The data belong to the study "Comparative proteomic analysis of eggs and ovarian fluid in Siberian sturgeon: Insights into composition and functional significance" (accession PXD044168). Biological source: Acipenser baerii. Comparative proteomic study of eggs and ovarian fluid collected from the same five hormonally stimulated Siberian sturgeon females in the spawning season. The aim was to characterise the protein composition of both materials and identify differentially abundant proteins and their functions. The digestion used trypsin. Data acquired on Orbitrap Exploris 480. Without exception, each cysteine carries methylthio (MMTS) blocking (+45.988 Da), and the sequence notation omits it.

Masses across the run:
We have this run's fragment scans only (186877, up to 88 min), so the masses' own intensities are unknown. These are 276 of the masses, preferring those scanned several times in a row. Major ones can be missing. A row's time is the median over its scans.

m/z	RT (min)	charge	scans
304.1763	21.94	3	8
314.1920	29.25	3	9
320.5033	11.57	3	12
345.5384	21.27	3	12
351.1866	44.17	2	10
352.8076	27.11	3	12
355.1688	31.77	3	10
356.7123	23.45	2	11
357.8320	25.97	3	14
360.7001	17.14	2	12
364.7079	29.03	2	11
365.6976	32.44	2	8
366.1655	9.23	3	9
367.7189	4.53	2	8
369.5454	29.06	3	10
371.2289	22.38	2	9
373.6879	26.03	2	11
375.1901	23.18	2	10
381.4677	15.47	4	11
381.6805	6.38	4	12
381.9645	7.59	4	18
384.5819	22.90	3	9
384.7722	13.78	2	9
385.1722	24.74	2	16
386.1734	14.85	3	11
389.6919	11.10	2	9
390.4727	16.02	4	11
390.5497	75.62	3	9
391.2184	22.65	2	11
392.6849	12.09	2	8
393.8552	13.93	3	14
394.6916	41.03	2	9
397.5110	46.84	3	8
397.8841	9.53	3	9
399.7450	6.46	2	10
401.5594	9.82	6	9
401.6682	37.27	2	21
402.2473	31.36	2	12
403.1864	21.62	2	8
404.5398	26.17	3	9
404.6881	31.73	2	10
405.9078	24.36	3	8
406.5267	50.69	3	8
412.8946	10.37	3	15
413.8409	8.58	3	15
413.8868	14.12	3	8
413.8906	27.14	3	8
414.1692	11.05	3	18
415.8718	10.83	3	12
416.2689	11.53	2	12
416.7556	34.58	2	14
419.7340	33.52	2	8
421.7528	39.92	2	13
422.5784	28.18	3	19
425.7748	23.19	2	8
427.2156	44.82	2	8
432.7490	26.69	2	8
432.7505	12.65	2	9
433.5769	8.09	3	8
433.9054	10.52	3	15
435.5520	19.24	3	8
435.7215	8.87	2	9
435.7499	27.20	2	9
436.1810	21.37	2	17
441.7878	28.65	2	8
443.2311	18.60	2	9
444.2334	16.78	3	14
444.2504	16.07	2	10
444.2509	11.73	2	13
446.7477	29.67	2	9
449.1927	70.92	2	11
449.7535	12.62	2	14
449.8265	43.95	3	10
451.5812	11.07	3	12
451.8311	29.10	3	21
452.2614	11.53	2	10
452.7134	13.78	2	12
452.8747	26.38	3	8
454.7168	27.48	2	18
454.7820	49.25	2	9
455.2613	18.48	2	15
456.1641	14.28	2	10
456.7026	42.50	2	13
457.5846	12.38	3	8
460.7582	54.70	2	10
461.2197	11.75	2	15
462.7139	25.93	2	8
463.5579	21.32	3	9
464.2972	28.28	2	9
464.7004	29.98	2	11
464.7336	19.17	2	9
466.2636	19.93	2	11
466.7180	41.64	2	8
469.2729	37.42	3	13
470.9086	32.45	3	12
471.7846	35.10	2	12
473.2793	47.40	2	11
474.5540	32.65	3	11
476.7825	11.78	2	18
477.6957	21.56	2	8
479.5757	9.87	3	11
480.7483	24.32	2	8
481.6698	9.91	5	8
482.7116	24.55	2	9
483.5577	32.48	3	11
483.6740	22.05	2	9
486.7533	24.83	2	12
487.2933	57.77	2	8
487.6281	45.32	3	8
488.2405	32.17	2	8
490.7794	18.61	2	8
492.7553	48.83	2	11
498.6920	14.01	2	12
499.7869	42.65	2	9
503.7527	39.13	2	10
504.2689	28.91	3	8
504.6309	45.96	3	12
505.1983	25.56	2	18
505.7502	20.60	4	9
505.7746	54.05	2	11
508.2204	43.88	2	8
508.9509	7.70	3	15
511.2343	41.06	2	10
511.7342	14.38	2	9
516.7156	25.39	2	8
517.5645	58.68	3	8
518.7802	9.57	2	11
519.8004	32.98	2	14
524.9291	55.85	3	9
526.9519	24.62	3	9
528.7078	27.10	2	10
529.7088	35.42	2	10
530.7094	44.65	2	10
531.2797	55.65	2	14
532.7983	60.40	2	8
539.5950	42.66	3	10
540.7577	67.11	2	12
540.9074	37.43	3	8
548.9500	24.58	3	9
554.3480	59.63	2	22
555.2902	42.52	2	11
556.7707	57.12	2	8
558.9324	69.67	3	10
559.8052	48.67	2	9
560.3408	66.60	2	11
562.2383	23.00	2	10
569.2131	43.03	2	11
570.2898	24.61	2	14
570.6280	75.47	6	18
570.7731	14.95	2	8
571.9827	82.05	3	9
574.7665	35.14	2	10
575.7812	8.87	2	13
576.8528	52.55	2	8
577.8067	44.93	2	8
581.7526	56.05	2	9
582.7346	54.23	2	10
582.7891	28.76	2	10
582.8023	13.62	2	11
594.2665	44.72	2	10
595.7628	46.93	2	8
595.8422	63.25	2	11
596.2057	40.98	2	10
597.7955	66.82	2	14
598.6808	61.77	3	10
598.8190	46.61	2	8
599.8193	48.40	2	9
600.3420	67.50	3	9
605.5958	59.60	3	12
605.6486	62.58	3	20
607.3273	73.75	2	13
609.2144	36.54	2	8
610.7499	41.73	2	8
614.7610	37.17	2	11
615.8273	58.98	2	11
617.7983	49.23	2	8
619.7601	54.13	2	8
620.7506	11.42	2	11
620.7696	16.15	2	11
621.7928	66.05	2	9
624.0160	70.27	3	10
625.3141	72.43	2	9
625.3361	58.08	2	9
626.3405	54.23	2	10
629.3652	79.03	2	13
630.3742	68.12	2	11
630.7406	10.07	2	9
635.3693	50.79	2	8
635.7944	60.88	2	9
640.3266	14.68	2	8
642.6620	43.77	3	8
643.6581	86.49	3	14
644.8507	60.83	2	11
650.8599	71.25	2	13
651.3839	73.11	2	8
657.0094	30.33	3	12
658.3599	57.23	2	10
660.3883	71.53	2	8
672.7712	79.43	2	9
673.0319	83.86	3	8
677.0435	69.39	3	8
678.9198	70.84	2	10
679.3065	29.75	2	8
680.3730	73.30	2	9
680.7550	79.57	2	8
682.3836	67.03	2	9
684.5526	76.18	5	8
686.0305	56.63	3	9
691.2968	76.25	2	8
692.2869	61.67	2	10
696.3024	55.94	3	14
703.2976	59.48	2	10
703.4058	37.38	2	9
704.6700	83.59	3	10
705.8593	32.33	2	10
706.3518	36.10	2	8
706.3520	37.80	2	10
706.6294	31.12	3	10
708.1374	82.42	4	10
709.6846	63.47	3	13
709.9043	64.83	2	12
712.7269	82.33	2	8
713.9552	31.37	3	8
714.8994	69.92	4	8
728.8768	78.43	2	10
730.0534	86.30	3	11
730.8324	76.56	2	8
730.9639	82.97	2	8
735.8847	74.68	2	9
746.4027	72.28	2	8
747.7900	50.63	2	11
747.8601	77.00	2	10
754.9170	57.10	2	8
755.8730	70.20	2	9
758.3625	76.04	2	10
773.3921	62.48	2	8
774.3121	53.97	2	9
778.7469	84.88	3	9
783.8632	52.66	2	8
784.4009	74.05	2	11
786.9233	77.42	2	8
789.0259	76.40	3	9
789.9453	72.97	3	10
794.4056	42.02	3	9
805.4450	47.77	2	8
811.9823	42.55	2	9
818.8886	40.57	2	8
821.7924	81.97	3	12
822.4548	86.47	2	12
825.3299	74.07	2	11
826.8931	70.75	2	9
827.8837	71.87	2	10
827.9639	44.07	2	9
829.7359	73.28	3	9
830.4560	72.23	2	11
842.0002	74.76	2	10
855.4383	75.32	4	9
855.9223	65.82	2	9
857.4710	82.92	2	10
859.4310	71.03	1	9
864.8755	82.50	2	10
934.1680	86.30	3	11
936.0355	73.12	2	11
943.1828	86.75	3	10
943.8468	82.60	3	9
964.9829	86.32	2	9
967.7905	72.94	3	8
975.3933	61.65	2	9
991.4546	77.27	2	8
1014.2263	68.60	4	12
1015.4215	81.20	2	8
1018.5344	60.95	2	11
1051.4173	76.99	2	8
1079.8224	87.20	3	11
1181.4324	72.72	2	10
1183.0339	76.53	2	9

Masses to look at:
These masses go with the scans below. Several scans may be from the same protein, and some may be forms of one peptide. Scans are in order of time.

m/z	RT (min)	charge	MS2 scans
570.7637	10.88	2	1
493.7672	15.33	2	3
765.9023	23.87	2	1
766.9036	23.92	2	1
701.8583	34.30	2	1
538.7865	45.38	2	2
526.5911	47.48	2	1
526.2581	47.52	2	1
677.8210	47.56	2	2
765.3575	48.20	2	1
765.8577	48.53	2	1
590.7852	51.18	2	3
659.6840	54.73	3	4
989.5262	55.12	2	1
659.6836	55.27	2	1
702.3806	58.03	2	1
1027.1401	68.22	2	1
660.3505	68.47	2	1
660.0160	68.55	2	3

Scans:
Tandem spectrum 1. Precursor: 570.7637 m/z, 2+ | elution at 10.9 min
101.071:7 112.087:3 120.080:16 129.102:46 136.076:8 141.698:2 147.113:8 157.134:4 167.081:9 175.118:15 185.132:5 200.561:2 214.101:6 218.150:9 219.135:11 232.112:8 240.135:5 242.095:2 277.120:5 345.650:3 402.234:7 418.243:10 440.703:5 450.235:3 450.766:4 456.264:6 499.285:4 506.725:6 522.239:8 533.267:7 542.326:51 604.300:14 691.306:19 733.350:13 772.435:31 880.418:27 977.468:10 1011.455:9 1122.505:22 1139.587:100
Assignment: QMFEADKDR with an M+1 precursor
Estimated confidence: firm, 99%
Labelled peaks:
m/z 880.42: y7
m/z 120.08: immonium F
m/z 175.12: y1
m/z 604.30: y5
m/z 733.35: y6
m/z 418.24: y3
m/z 1011.46: y8
m/z 232.11: a2
m/z 101.07: a1
m/z 533.27: y4
m/z 440.70: y7(2+)
m/z 112.09: immonium R-NH3
m/z 242.10: b2-H2O

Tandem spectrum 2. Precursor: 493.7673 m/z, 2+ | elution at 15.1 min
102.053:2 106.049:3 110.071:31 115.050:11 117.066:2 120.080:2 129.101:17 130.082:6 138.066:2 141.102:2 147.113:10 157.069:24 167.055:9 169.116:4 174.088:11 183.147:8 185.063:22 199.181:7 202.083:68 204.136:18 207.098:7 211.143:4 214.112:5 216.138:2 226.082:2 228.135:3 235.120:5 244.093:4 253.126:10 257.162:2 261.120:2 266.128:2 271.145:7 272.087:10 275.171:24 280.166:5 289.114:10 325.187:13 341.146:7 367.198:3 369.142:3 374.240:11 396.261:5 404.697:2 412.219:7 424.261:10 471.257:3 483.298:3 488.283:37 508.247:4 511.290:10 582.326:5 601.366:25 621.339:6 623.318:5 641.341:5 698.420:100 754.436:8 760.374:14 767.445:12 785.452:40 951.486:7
Assignment: SNSPINVAGK
Estimated confidence: firm, 99%
Labelled peaks:
m/z 698.42: y7
m/z 202.08: b2
m/z 785.45: y8
m/z 488.28: y5
m/z 601.37: y6
m/z 275.17: y3
m/z 204.14: y2
m/z 129.10: y1-H2O
m/z 325.19: internal PIN
m/z 767.45: y8-H2O
m/z 174.09: a2
m/z 374.24: y4
m/z 147.11: y1
m/z 289.11: b3
m/z 272.09: b3-NH3
m/z 412.22: internal NSPI
m/z 211.14: internal PI
m/z 369.14: b4-NH3
m/z 228.14: internal IN
m/z 471.26: y5-NH3
m/z 261.12: a3
m/z 257.16: y3-H2O

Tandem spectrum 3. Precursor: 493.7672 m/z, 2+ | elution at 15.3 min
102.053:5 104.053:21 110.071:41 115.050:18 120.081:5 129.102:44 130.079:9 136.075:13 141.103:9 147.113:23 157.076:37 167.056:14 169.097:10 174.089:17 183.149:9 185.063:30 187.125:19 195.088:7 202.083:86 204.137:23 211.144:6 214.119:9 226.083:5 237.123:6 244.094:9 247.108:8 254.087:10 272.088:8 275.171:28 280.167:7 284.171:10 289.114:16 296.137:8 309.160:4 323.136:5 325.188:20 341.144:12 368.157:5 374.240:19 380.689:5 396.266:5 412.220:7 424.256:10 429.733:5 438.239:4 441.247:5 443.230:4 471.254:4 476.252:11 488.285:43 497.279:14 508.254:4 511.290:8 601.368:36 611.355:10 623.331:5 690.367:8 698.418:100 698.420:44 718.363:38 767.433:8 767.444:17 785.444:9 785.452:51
Same precursor as scan 2 and at about the same time. Recurring here: scan 2's y1, y2, y3, y4, y5, y6, y7 and y8.
Assignment: SNSPINVAGK
Estimated confidence: firm, 99%
Labelled peaks:
m/z 202.08: b2
m/z 785.45: y8
m/z 698.42: y7
m/z 129.10: y1-H2O
m/z 488.29: y5
m/z 601.37: y6
m/z 275.17: y3
m/z 147.11: y1
m/z 204.14: y2
m/z 325.19: internal PIN
m/z 374.24: y4
m/z 767.44: y8-H2O
m/z 174.09: a2
m/z 289.11: b3
m/z 424.26: internal PINV
m/z 272.09: b3-NH3
m/z 412.22: internal NSPI
m/z 441.25: y9-H2O(2+)
m/z 368.16: b4-H2O
m/z 471.25: y5-NH3

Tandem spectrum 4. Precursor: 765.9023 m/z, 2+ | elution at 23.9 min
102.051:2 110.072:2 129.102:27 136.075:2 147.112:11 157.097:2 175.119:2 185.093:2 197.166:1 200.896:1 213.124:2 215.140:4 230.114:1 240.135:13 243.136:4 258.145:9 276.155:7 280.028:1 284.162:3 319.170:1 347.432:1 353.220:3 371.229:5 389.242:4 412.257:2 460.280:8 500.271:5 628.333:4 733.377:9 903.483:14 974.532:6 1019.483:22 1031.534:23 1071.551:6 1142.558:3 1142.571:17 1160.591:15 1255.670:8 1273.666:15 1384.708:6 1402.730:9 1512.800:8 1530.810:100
Assignment: KELEGAGLSGEALEK
Estimated confidence: firm, 99%
Labelled peaks:
m/z 1530.81: precursor
m/z 129.10: y1-H2O
m/z 1031.53: y11
m/z 1142.57: b12
m/z 1160.59: y12
m/z 1273.67: y13
m/z 903.48: y9
m/z 240.14: b2-H2O
m/z 147.11: y1
m/z 733.38: y7
m/z 258.15: b2
m/z 1402.73: y14
m/z 460.28: y4
m/z 1255.67: b13
m/z 276.16: y2
m/z 1071.55: b11
m/z 1384.71: b14
m/z 974.53: y10
m/z 371.23: b3
m/z 500.27: b4
m/z 628.33: b6
m/z 389.24: y3
m/z 215.14: internal EL-CO
m/z 243.14: internal EL
m/z 353.22: b3-H2O

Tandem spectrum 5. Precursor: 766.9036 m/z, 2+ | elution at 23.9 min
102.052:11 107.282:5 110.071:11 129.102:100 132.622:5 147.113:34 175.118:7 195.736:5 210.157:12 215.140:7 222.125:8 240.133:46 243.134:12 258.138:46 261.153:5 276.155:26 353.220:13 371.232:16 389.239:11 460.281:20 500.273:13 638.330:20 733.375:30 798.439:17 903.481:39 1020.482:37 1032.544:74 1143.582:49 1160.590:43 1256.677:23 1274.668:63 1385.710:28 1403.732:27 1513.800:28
Assignment: KELEGAGLSGEALEK with an M+2 precursor
Estimated confidence: firm, 99%
Labelled peaks:
m/z 129.10: y1-H2O
m/z 240.13: b2-H2O
m/z 1160.59: y12
m/z 903.48: y9
m/z 147.11: y1
m/z 733.38: y7
m/z 276.16: y2
m/z 460.28: y4
m/z 798.44: b8
m/z 371.23: b3
m/z 500.27: b4
m/z 353.22: b3-H2O
m/z 389.24: y3

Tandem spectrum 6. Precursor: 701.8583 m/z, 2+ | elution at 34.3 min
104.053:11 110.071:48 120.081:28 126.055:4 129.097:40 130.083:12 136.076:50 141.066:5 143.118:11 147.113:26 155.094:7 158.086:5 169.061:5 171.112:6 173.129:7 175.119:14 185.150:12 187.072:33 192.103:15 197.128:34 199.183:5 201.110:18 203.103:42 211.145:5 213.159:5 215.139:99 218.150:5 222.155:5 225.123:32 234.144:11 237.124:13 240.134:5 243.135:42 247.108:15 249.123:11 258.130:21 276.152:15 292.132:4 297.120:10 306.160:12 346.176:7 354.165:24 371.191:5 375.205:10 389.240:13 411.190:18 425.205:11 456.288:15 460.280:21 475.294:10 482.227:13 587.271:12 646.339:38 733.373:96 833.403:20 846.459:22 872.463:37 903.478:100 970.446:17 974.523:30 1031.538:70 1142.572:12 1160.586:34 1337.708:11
Relative to scan 4, the neutral mass is about 128.09 Da lighter. The peaks in common include scan 4's y2, y3, y4, y7, y9, y10, y11 and y12. Shifted by that mass: scan 4's b3 to 243.14 (b2 here).
Assignment: ELEGAGLSGEALEK
Estimated confidence: firm, 99%
Labelled peaks:
m/z 903.48: y9
m/z 215.14: a2
m/z 733.37: y7
m/z 1031.54: y11
m/z 243.14: b2
m/z 646.34: y6
m/z 1160.59: y12
m/z 187.07: internal EG
m/z 225.12: b2-H2O
m/z 974.52: y10
m/z 147.11: y1
m/z 354.17: b3-H2O
m/z 846.46: y8
m/z 460.28: y4
m/z 411.19: b4-H2O
m/z 276.15: y2
m/z 389.24: y3
m/z 482.23: b5-H2O
m/z 1142.57: y12-H2O
m/z 143.12: internal GL-CO
m/z 171.11: internal GL
m/z 371.19: internal LEGA
m/z 169.06: internal EG-H2O

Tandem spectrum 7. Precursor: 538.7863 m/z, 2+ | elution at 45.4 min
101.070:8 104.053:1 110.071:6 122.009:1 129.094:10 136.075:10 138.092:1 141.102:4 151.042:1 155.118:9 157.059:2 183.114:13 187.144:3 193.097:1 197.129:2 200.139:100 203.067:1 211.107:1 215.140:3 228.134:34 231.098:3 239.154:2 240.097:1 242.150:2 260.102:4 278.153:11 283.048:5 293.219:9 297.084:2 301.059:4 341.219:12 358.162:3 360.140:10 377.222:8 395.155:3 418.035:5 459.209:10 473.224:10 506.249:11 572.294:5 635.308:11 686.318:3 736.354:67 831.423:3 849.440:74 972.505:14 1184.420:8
Assignment: NLITEEVMK
Estimated confidence: good, 95%
Labelled peaks:
m/z 200.14: a2
m/z 849.44: y7
m/z 736.35: y6
m/z 228.13: b2
m/z 341.22: b3
m/z 278.15: y2
m/z 635.31: y5
m/z 459.21: internal TEEV
m/z 360.14: internal TEE
m/z 473.22: internal ITEE
m/z 377.22: y3
m/z 358.16: internal EEV
m/z 831.42: y7-H2O
m/z 187.14: internal IT-CO
m/z 215.14: internal IT
m/z 231.10: internal TE
m/z 197.13: internal IT-H2O
m/z 104.05: immonium M
m/z 211.11: b2-NH3

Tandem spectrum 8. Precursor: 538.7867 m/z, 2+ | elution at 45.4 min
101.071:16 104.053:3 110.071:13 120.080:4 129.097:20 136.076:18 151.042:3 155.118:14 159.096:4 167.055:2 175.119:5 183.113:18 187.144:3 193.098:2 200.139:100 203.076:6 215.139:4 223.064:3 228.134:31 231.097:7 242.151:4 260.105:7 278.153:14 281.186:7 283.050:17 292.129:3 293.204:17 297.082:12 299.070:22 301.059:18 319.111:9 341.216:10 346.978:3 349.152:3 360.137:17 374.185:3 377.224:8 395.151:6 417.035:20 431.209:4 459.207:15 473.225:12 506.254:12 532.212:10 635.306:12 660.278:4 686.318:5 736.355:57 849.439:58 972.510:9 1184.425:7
Same precursor as scan 7 and at about the same time. Recurring here: scan 7's b2, b3, y2, y3, y5, y6 and y7.
Assignment: NLITEEVMK
Estimated confidence: firm, 99%
Labelled peaks:
m/z 200.14: a2
m/z 849.44: y7
m/z 736.36: y6
m/z 228.13: b2
m/z 360.14: internal TEE
m/z 459.21: internal TEEV
m/z 278.15: y2
m/z 473.23: internal ITEE
m/z 635.31: y5
m/z 341.22: b3
m/z 377.22: y3
m/z 231.10: internal TE
m/z 215.14: internal IT
m/z 104.05: immonium M
m/z 187.14: internal IT-CO

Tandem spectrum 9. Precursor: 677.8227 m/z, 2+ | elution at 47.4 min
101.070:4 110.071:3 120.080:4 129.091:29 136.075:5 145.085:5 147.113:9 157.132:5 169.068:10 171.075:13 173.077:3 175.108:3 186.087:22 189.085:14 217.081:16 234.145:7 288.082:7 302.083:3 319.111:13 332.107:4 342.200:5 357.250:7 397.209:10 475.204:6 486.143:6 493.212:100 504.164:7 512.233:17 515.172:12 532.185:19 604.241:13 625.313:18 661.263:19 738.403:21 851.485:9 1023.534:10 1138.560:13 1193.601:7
Assignment: TDDGDILIDYSK
Estimated confidence: firm, 99%
Labelled peaks:
m/z 738.40: y6
m/z 625.31: y5
m/z 512.23: y4
m/z 217.08: b2
m/z 189.09: a2
m/z 1138.56: y10
m/z 1023.53: y9
m/z 397.21: y3
m/z 147.11: y1
m/z 851.49: y7
m/z 234.15: y2
m/z 288.08: internal DDG
m/z 486.14: b5-H2O
m/z 342.20: internal DIL
m/z 136.08: immonium Y
m/z 332.11: b3

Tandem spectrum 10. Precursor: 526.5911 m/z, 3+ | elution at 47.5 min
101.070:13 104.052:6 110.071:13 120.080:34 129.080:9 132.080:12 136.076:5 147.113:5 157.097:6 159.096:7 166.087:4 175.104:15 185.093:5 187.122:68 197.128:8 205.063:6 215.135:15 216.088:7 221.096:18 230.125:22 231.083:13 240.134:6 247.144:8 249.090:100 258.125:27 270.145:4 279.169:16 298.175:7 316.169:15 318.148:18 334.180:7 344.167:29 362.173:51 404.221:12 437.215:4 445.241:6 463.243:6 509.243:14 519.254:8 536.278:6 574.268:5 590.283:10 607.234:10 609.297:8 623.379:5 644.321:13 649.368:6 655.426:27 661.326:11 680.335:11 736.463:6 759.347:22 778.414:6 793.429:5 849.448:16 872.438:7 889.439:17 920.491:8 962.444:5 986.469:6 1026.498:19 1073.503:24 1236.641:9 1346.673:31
Assignment: AWFVSNIDGTHMAK with an M+1 precursor
Estimated confidence: good, 95%
Labelled peaks:
m/z 120.08: immonium F
m/z 258.13: b2
m/z 1073.50: y10
m/z 759.35: y7
m/z 230.13: a2
m/z 644.32: y6
m/z 110.07: immonium H
m/z 872.44: y8
m/z 104.05: immonium M
m/z 986.47: y9
m/z 147.11: y1

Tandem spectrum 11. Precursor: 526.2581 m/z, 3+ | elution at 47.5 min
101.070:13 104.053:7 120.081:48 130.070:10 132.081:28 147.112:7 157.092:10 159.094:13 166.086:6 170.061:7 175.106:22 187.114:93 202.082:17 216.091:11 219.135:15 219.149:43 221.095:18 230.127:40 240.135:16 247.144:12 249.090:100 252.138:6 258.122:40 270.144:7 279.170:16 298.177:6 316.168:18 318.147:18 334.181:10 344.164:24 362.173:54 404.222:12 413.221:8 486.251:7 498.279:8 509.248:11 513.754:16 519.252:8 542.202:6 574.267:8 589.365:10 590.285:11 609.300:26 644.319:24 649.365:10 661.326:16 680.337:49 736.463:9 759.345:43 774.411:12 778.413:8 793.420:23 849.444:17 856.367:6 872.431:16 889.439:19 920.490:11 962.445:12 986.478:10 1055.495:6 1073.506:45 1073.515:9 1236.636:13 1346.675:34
Assignment: AWFVSNIDGTHMAK
Estimated confidence: firm, 99%
Labelled peaks:
m/z 120.08: immonium F
m/z 1073.51: y10
m/z 759.35: y7
m/z 230.13: a2
m/z 258.12: b2
m/z 644.32: y6
m/z 872.43: y8
m/z 159.09: immonium W
m/z 986.48: y9
m/z 486.25: y4
m/z 147.11: y1
m/z 104.05: immonium M
m/z 1055.50: y10-H2O
Looks chimeric with: TLQPLHDLAADAASR, charge 3, m/z 526.95; its peaks: y5 519.25, y7 661.33, y8 774.41, y9 889.44, y12 1236.64

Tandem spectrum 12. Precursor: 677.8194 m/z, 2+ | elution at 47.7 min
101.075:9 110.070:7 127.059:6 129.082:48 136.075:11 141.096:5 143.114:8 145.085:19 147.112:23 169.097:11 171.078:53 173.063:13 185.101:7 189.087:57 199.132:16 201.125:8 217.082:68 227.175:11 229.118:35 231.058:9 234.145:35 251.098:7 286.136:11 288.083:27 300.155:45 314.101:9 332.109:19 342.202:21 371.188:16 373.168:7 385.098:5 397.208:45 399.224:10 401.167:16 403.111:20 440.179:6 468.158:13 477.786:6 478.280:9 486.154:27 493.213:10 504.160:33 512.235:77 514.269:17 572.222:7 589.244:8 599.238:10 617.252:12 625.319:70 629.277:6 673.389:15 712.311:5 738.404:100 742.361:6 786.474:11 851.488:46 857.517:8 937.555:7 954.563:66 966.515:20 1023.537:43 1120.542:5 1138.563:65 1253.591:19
The same precursor as scan 9 and at about the same time. Shared peaks include that scan's y2, y3, y4, y5, y6, y7, y9 and y10.
Assignment: TDDGDILIDYSK
Estimated confidence: firm, 99%
Labelled peaks:
m/z 738.40: y6
m/z 512.24: y4
m/z 625.32: y5
m/z 217.08: b2
m/z 1138.56: y10
m/z 189.09: a2
m/z 851.49: y7
m/z 397.21: y3
m/z 1023.54: y9
m/z 229.12: internal DI
m/z 234.15: y2
m/z 504.16: b5
m/z 288.08: internal DDG
m/z 147.11: y1
m/z 342.20: internal DIL
m/z 966.52: y8
m/z 403.11: internal DDGD
m/z 1253.59: y11
m/z 332.11: b3
m/z 401.17: internal DGDI
m/z 227.18: internal IL
m/z 136.08: immonium Y
m/z 399.22: internal GDIL
m/z 314.10: b3-H2O
m/z 201.13: internal DI-CO
m/z 1120.54: y10-H2O
m/z 712.31: b7-H2O

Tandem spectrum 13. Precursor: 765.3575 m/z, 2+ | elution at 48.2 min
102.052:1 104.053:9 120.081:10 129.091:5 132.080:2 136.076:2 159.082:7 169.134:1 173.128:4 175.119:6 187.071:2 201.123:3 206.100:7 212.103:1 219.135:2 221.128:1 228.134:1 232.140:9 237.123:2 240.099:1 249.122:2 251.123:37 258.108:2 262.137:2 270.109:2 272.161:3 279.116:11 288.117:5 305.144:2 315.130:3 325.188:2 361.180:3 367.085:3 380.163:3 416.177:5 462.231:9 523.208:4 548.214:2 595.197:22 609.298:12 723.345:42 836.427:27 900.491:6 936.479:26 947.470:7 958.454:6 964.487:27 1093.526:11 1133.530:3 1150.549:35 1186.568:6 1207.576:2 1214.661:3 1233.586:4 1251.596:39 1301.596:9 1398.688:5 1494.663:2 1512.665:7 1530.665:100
Assignment: MFTGEQINFTEGR
Estimated confidence: firm, 99%
Labelled peaks:
m/z 723.35: y6
m/z 1251.60: y11
m/z 251.12: a2
m/z 1150.55: y10
m/z 836.43: y7
m/z 964.49: y8
m/z 609.30: y5
m/z 279.12: b2
m/z 1093.53: y9
m/z 120.08: immonium F
m/z 104.05: immonium M
m/z 232.14: y2
m/z 462.23: y4
m/z 175.12: y1
m/z 416.18: internal TGEQ
m/z 288.12: internal TGE
m/z 1233.59: y11-H2O
m/z 1133.53: y10-NH3
m/z 380.16: b3
m/z 361.18: y3
m/z 315.13: internal GEQ
m/z 548.21: b5-H2O
m/z 249.12: internal FT
m/z 187.07: internal GE
m/z 258.11: internal EQ
m/z 270.11: internal TGE-H2O
m/z 221.13: internal FT-CO
m/z 228.13: internal IN
m/z 240.10: internal EQ-H2O

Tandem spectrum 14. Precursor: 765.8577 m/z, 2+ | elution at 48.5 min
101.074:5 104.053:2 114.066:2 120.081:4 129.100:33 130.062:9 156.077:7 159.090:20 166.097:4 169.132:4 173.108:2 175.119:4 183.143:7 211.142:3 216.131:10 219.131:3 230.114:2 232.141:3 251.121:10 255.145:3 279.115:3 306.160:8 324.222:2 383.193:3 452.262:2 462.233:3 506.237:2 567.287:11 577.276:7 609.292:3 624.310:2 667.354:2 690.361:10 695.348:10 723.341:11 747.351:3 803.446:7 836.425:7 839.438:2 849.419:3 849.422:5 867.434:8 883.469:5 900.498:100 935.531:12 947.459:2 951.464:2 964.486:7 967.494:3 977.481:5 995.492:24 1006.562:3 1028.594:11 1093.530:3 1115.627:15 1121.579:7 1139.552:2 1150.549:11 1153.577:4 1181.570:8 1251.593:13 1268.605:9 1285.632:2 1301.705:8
Assignment: MFTGEQINFTEGR with an M+1 precursor
Estimated confidence: firm, 99%
Labelled peaks:
m/z 1251.59: y11
m/z 1150.55: y10
m/z 723.34: y6
m/z 251.12: a2
m/z 836.43: y7
m/z 964.49: y8
m/z 175.12: y1
m/z 120.08: immonium F
m/z 609.29: y5
m/z 1093.53: y9
m/z 279.12: b2
m/z 232.14: y2
m/z 462.23: y4
m/z 104.05: immonium M
m/z 947.46: y8-NH3

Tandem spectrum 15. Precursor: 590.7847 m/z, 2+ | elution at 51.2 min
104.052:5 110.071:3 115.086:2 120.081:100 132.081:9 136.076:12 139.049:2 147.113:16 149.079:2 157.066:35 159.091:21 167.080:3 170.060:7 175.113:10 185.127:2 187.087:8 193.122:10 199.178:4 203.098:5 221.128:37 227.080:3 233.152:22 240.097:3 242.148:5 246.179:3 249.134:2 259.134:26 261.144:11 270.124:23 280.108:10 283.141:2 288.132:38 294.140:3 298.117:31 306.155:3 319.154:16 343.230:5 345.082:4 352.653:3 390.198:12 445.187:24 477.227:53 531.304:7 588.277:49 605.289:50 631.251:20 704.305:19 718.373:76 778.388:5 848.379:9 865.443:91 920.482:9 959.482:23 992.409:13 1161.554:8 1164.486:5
Assignment: EWFLQSAGDK
Estimated confidence: firm, 98%
Labelled peaks:
m/z 120.08: immonium F
m/z 865.44: y8
m/z 718.37: y7
m/z 477.23: y5
m/z 605.29: y6
m/z 288.13: a2
m/z 298.12: b2-H2O
m/z 445.19: b3-H2O
m/z 159.09: immonium W
m/z 147.11: y1
m/z 390.20: y4
m/z 242.15: internal LQ
m/z 294.14: y6-H2O(2+)

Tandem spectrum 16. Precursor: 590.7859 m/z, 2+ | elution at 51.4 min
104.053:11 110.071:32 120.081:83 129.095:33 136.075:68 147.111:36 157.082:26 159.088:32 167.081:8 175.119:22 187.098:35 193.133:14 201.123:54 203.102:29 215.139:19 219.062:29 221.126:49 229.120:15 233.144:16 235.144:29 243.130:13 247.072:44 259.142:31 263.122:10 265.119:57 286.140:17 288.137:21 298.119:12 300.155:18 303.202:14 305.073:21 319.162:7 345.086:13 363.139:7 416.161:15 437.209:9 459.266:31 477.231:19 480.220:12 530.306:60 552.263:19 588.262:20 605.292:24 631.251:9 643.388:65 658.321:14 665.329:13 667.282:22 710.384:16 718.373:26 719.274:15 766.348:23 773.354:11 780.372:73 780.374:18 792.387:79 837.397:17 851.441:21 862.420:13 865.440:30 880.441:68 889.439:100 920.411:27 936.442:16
The same precursor as scan 15 and at about the same time. Shared peaks include scan 15's y1, y5, y6, y7 and y8.
Assignment: EWFLQSAGDK
Estimated confidence: good, 90%
Labelled peaks:
m/z 120.08: immonium F
m/z 147.11: y1
m/z 865.44: y8
m/z 718.37: y7
m/z 605.29: y6
m/z 288.14: a2
m/z 588.26: y6-NH3
m/z 477.23: y5
m/z 862.42: b7
m/z 298.12: b2-H2O
m/z 773.35: b6-H2O
m/z 319.16: y3

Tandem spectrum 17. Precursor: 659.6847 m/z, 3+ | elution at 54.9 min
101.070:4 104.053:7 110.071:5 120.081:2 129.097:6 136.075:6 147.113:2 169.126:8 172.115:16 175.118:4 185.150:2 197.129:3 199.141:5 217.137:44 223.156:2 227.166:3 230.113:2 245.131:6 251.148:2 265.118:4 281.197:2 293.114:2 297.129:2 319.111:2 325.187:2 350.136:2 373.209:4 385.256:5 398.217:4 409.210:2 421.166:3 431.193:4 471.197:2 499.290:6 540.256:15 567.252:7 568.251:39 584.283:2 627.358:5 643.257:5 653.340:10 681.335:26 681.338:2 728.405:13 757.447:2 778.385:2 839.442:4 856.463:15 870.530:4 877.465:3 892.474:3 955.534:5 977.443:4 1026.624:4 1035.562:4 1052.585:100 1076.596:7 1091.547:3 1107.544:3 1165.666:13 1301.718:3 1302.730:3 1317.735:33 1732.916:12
Assignment: MIPADFHIPVQTQNPIR
Estimated confidence: firm, 99%
Labelled peaks:
m/z 1052.59: y9
m/z 217.14: a2
m/z 568.25: internal PADFH
m/z 681.34: internal PADFHI
m/z 856.46: y7
m/z 728.41: y6
m/z 1165.67: y10
m/z 1732.92: y15
m/z 104.05: immonium M
m/z 245.13: b2
m/z 627.36: y5
m/z 110.07: immonium H
m/z 385.26: y3
m/z 955.53: y8
m/z 1035.56: y9-NH3
m/z 175.12: y1
m/z 101.07: immonium Q
m/z 839.44: y7-NH3
m/z 398.22: internal FHI
m/z 431.19: internal PADF
m/z 1302.73: y11
m/z 197.13: internal PV
m/z 325.19: internal PVQ
m/z 223.16: internal HI-CO
m/z 471.20: internal ADFH
m/z 120.08: immonium F
m/z 230.11: internal QT
m/z 251.15: internal HI

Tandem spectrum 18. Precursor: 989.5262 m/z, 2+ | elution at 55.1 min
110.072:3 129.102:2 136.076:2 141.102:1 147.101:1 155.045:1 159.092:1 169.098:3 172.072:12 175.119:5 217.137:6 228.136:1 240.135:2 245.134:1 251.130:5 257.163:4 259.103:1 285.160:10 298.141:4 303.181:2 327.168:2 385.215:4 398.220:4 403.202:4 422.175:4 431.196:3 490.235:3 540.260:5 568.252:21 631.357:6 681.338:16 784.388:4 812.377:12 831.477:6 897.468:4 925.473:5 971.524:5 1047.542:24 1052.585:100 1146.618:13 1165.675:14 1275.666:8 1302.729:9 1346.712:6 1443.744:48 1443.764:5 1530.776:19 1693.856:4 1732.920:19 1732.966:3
Assignment: MIPADFHIPVQTQNPIR with an M+1 precursor
Estimated confidence: fair, 80%
Labelled peaks:
m/z 1052.59: y9
m/z 568.25: internal PADFH
m/z 1732.92: y15
m/z 681.34: internal PADFHI
m/z 1165.68: y10
m/z 812.38: b7
m/z 1302.73: y11
m/z 217.14: a2
m/z 925.47: b8
m/z 175.12: y1
m/z 784.39: a7
m/z 398.22: internal FHI
m/z 897.47: a8
m/z 431.20: internal PADF
m/z 110.07: immonium H
m/z 245.13: b2

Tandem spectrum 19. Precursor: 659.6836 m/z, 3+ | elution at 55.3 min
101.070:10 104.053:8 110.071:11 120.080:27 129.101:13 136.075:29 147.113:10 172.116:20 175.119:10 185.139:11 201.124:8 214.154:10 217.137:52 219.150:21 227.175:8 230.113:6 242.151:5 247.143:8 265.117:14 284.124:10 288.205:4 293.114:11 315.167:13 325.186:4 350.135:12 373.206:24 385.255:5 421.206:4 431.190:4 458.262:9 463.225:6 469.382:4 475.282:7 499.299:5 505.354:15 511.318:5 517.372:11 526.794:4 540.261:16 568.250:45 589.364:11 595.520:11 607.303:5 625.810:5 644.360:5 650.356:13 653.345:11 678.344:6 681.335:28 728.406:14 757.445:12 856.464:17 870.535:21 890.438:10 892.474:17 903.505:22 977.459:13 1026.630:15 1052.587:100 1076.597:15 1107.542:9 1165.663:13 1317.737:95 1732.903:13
The same precursor as scan 17 and at about the same time. Recurring here: scan 17's y1, y3, y6, y7, y9, y10 and y15.
Assignment: MIPADFHIPVQTQNPIR
Estimated confidence: firm, 99%
Labelled peaks:
m/z 1052.59: y9
m/z 217.14: a2
m/z 568.25: internal PADFH
m/z 681.34: internal PADFHI
m/z 120.08: immonium F
m/z 856.46: y7
m/z 728.41: y6
m/z 1732.90: y15
m/z 1165.66: y10
m/z 110.07: immonium H
m/z 101.07: immonium Q
m/z 175.12: y1
m/z 284.12: internal PAD
m/z 104.05: immonium M
m/z 499.30: y4
m/z 385.26: y3
m/z 431.19: internal PADF
m/z 526.79: y9(2+)
m/z 325.19: internal PVQ
m/z 288.21: y2

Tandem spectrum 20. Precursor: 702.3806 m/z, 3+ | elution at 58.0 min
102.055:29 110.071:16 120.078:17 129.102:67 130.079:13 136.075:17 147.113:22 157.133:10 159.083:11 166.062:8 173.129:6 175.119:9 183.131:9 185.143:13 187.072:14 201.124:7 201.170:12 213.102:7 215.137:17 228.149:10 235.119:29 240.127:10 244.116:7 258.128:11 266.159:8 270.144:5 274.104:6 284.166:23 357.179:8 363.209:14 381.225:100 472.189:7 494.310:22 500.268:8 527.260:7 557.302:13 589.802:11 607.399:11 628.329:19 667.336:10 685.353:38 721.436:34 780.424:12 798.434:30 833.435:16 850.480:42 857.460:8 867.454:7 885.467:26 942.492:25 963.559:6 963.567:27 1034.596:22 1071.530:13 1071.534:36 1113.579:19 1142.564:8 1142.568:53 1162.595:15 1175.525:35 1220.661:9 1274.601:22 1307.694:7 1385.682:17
Assignment: KELEGAGLSGEALENLLPHK
Estimated confidence: firm, 99%
Labelled peaks:
m/z 381.23: y3
m/z 129.10: y1-H2O
m/z 1142.57: b12
m/z 850.48: y7
m/z 685.35: b7
m/z 721.44: y6
m/z 798.43: b8
m/z 235.12: internal PH
m/z 102.06: immonium E
m/z 885.47: b9
m/z 942.49: b10
m/z 494.31: y4
m/z 1034.60: y9
m/z 147.11: y1
m/z 628.33: b6
m/z 110.07: immonium H
m/z 187.07: internal EG
m/z 1071.53: b11
m/z 780.42: b8-H2O
m/z 607.40: y5
m/z 667.34: b7-H2O
m/z 1220.66: y11
m/z 500.27: b4
m/z 266.16: y2-H2O
m/z 357.18: internal LEN
m/z 1307.69: y12
m/z 867.45: b9-H2O
m/z 201.12: internal LS
m/z 527.26: b11-H2O(2+)
m/z 274.10: internal SGE
m/z 173.13: internal LS-CO
m/z 963.56: y8
m/z 270.14: b5-H2O(2+)

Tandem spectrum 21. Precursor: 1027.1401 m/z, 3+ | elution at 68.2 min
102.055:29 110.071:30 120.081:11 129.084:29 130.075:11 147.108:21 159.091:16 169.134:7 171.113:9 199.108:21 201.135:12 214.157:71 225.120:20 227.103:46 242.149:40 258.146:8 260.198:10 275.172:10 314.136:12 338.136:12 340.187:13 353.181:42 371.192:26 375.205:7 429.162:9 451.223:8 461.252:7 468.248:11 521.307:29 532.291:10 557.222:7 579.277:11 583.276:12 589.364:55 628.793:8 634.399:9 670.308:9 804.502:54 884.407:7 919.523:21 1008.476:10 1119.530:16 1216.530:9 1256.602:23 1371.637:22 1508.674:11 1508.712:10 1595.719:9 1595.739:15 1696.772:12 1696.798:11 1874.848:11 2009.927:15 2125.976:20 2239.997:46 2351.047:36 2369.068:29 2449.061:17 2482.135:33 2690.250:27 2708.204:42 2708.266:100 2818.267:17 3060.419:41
Assignment: QIEPELQDNSEVTSHDCSTN[+0.9840]GLINFIK with an M+1 precursor
Estimated confidence: good, 90%
Labelled peaks:
m/z 214.16: a2
m/z 804.50: y7
m/z 227.10: internal EP
m/z 353.18: b3-H2O
m/z 2708.20: y24
m/z 242.15: b2
m/z 2351.05: y21-H2O
m/z 2482.14: y22
m/z 110.07: immonium H
m/z 2369.07: y21
m/z 102.06: immonium E
m/z 521.31: y4
m/z 2690.25: y24-H2O
m/z 371.19: b3
m/z 1256.60: y11
m/z 1371.64: y12
m/z 199.11: internal EP-CO
m/z 919.52: y8
m/z 225.12: b2-NH3
m/z 2125.98: y19
m/z 340.19: internal IEP
m/z 1696.77: y15
m/z 583.28: internal PELQD
m/z 120.08: immonium F
m/z 1508.67: y13
m/z 468.25: b4
m/z 579.28: b5-H2O
m/z 260.20: y2
m/z 1595.72: y14
m/z 171.11: internal GL
m/z 634.40: y5
m/z 628.79: y11(2+)
m/z 451.22: b4-NH3
m/z 375.21: internal INF

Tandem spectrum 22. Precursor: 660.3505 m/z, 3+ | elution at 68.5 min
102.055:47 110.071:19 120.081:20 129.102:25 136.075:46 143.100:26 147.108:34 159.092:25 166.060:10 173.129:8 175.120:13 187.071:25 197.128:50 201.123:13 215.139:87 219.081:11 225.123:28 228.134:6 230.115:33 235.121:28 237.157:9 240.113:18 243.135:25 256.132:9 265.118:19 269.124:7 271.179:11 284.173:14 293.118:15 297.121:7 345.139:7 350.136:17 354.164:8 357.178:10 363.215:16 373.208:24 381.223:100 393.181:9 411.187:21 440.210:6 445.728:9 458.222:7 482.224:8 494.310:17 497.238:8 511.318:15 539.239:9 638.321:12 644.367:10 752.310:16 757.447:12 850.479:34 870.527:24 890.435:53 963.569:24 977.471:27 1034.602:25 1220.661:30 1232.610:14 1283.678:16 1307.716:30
Assignment: ELEGAGLSGEALENLLPHK with an M+2 precursor
Estimated confidence: firm, 99%
Labelled peaks:
m/z 381.22: y3
m/z 215.14: a2
m/z 102.06: a1
m/z 850.48: y7
m/z 1220.66: y11
m/z 1307.72: y12
m/z 225.12: b2-H2O
m/z 235.12: internal PH
m/z 187.07: internal EG
m/z 243.14: b2
m/z 129.10: y1-H2O
m/z 1034.60: y9
m/z 963.57: y8
m/z 411.19: b4-H2O
m/z 110.07: immonium H
m/z 494.31: y4
m/z 363.22: y3-H2O
m/z 284.17: y2
m/z 201.12: internal LS
m/z 357.18: internal LEN
m/z 482.22: b5-H2O
m/z 354.16: b3-H2O
m/z 173.13: internal LS-CO
m/z 228.13: internal NL

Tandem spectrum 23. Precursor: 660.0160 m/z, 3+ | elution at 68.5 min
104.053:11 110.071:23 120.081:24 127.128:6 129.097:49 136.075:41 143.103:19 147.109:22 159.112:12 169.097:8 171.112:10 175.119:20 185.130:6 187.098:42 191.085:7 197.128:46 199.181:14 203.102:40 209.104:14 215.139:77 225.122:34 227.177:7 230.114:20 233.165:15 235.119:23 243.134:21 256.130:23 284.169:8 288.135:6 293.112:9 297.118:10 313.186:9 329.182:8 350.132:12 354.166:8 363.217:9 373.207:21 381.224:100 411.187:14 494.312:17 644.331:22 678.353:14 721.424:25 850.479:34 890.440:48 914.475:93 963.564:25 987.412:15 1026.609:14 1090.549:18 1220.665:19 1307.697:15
Assignment: ELEGAGLSGEALENLLPHK with an M+1 precursor
Estimated confidence: firm, 99%
Labelled peaks:
m/z 381.22: y3
m/z 215.14: a2
m/z 225.12: b2-H2O
m/z 850.48: y7
m/z 963.56: y8
m/z 110.07: immonium H
m/z 243.13: b2
m/z 1220.67: y11
m/z 494.31: y4
m/z 1307.70: y12
m/z 411.19: b4-H2O
m/z 363.22: y3-H2O
m/z 284.17: y2
m/z 354.17: b3-H2O
m/z 329.18: internal AGLS

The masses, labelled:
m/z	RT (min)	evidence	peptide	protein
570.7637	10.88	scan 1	QMFEADKDR with an M+1 precursor	Pgi (or a close relative)
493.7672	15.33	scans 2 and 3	SNSPINVAGK	Pgi
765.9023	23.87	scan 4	KELEGAGLSGEALEK	a variant or close relative of Pgi
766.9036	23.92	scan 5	KELEGAGLSGEALEK with an M+2 precursor	a variant or close relative of Pgi
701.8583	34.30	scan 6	ELEGAGLSGEALEK	a variant or close relative of Pgi
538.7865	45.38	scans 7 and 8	NLITEEVMK	Pgi
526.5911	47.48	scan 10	AWFVSNIDGTHMAK with an M+1 precursor	Pgi
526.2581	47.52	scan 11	AWFVSNIDGTHMAK	Pgi
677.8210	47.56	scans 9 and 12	TDDGDILIDYSK	Pgi
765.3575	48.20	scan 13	MFTGEQINFTEGR	Pgi
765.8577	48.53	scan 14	MFTGEQINFTEGR with an M+1 precursor	Pgi
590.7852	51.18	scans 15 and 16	EWFLQSAGDK	Pgi
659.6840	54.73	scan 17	MIPADFHIPVQTQNPIR	Pgi
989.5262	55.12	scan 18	MIPADFHIPVQTQNPIR with an M+1 precursor (uncertain)	Pgi, if the peptide is right
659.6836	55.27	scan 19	MIPADFHIPVQTQNPIR	Pgi
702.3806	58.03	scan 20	KELEGAGLSGEALENLLPHK	Pgi
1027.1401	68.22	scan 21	QIEPELQDNSEVTSHDCSTN[+0.9840]GLINFIK with an M+1 precursor	Pgi
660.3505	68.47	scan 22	ELEGAGLSGEALENLLPHK with an M+2 precursor	Pgi
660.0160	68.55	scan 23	ELEGAGLSGEALENLLPHK with an M+1 precursor	Pgi

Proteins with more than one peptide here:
- Scans 1, 2, 3, 4, 5, 6, 7, 8, 9, 10, 11, 12, 13, 14, 15, 16, 17, 19, 20, 21, 22 and 23: 13 peptides of Glucose-6-phosphate isomerase (Pgi, A8QXL4, Acipenser ruthenus) or of its close relatives. Scan 18 may belong here too.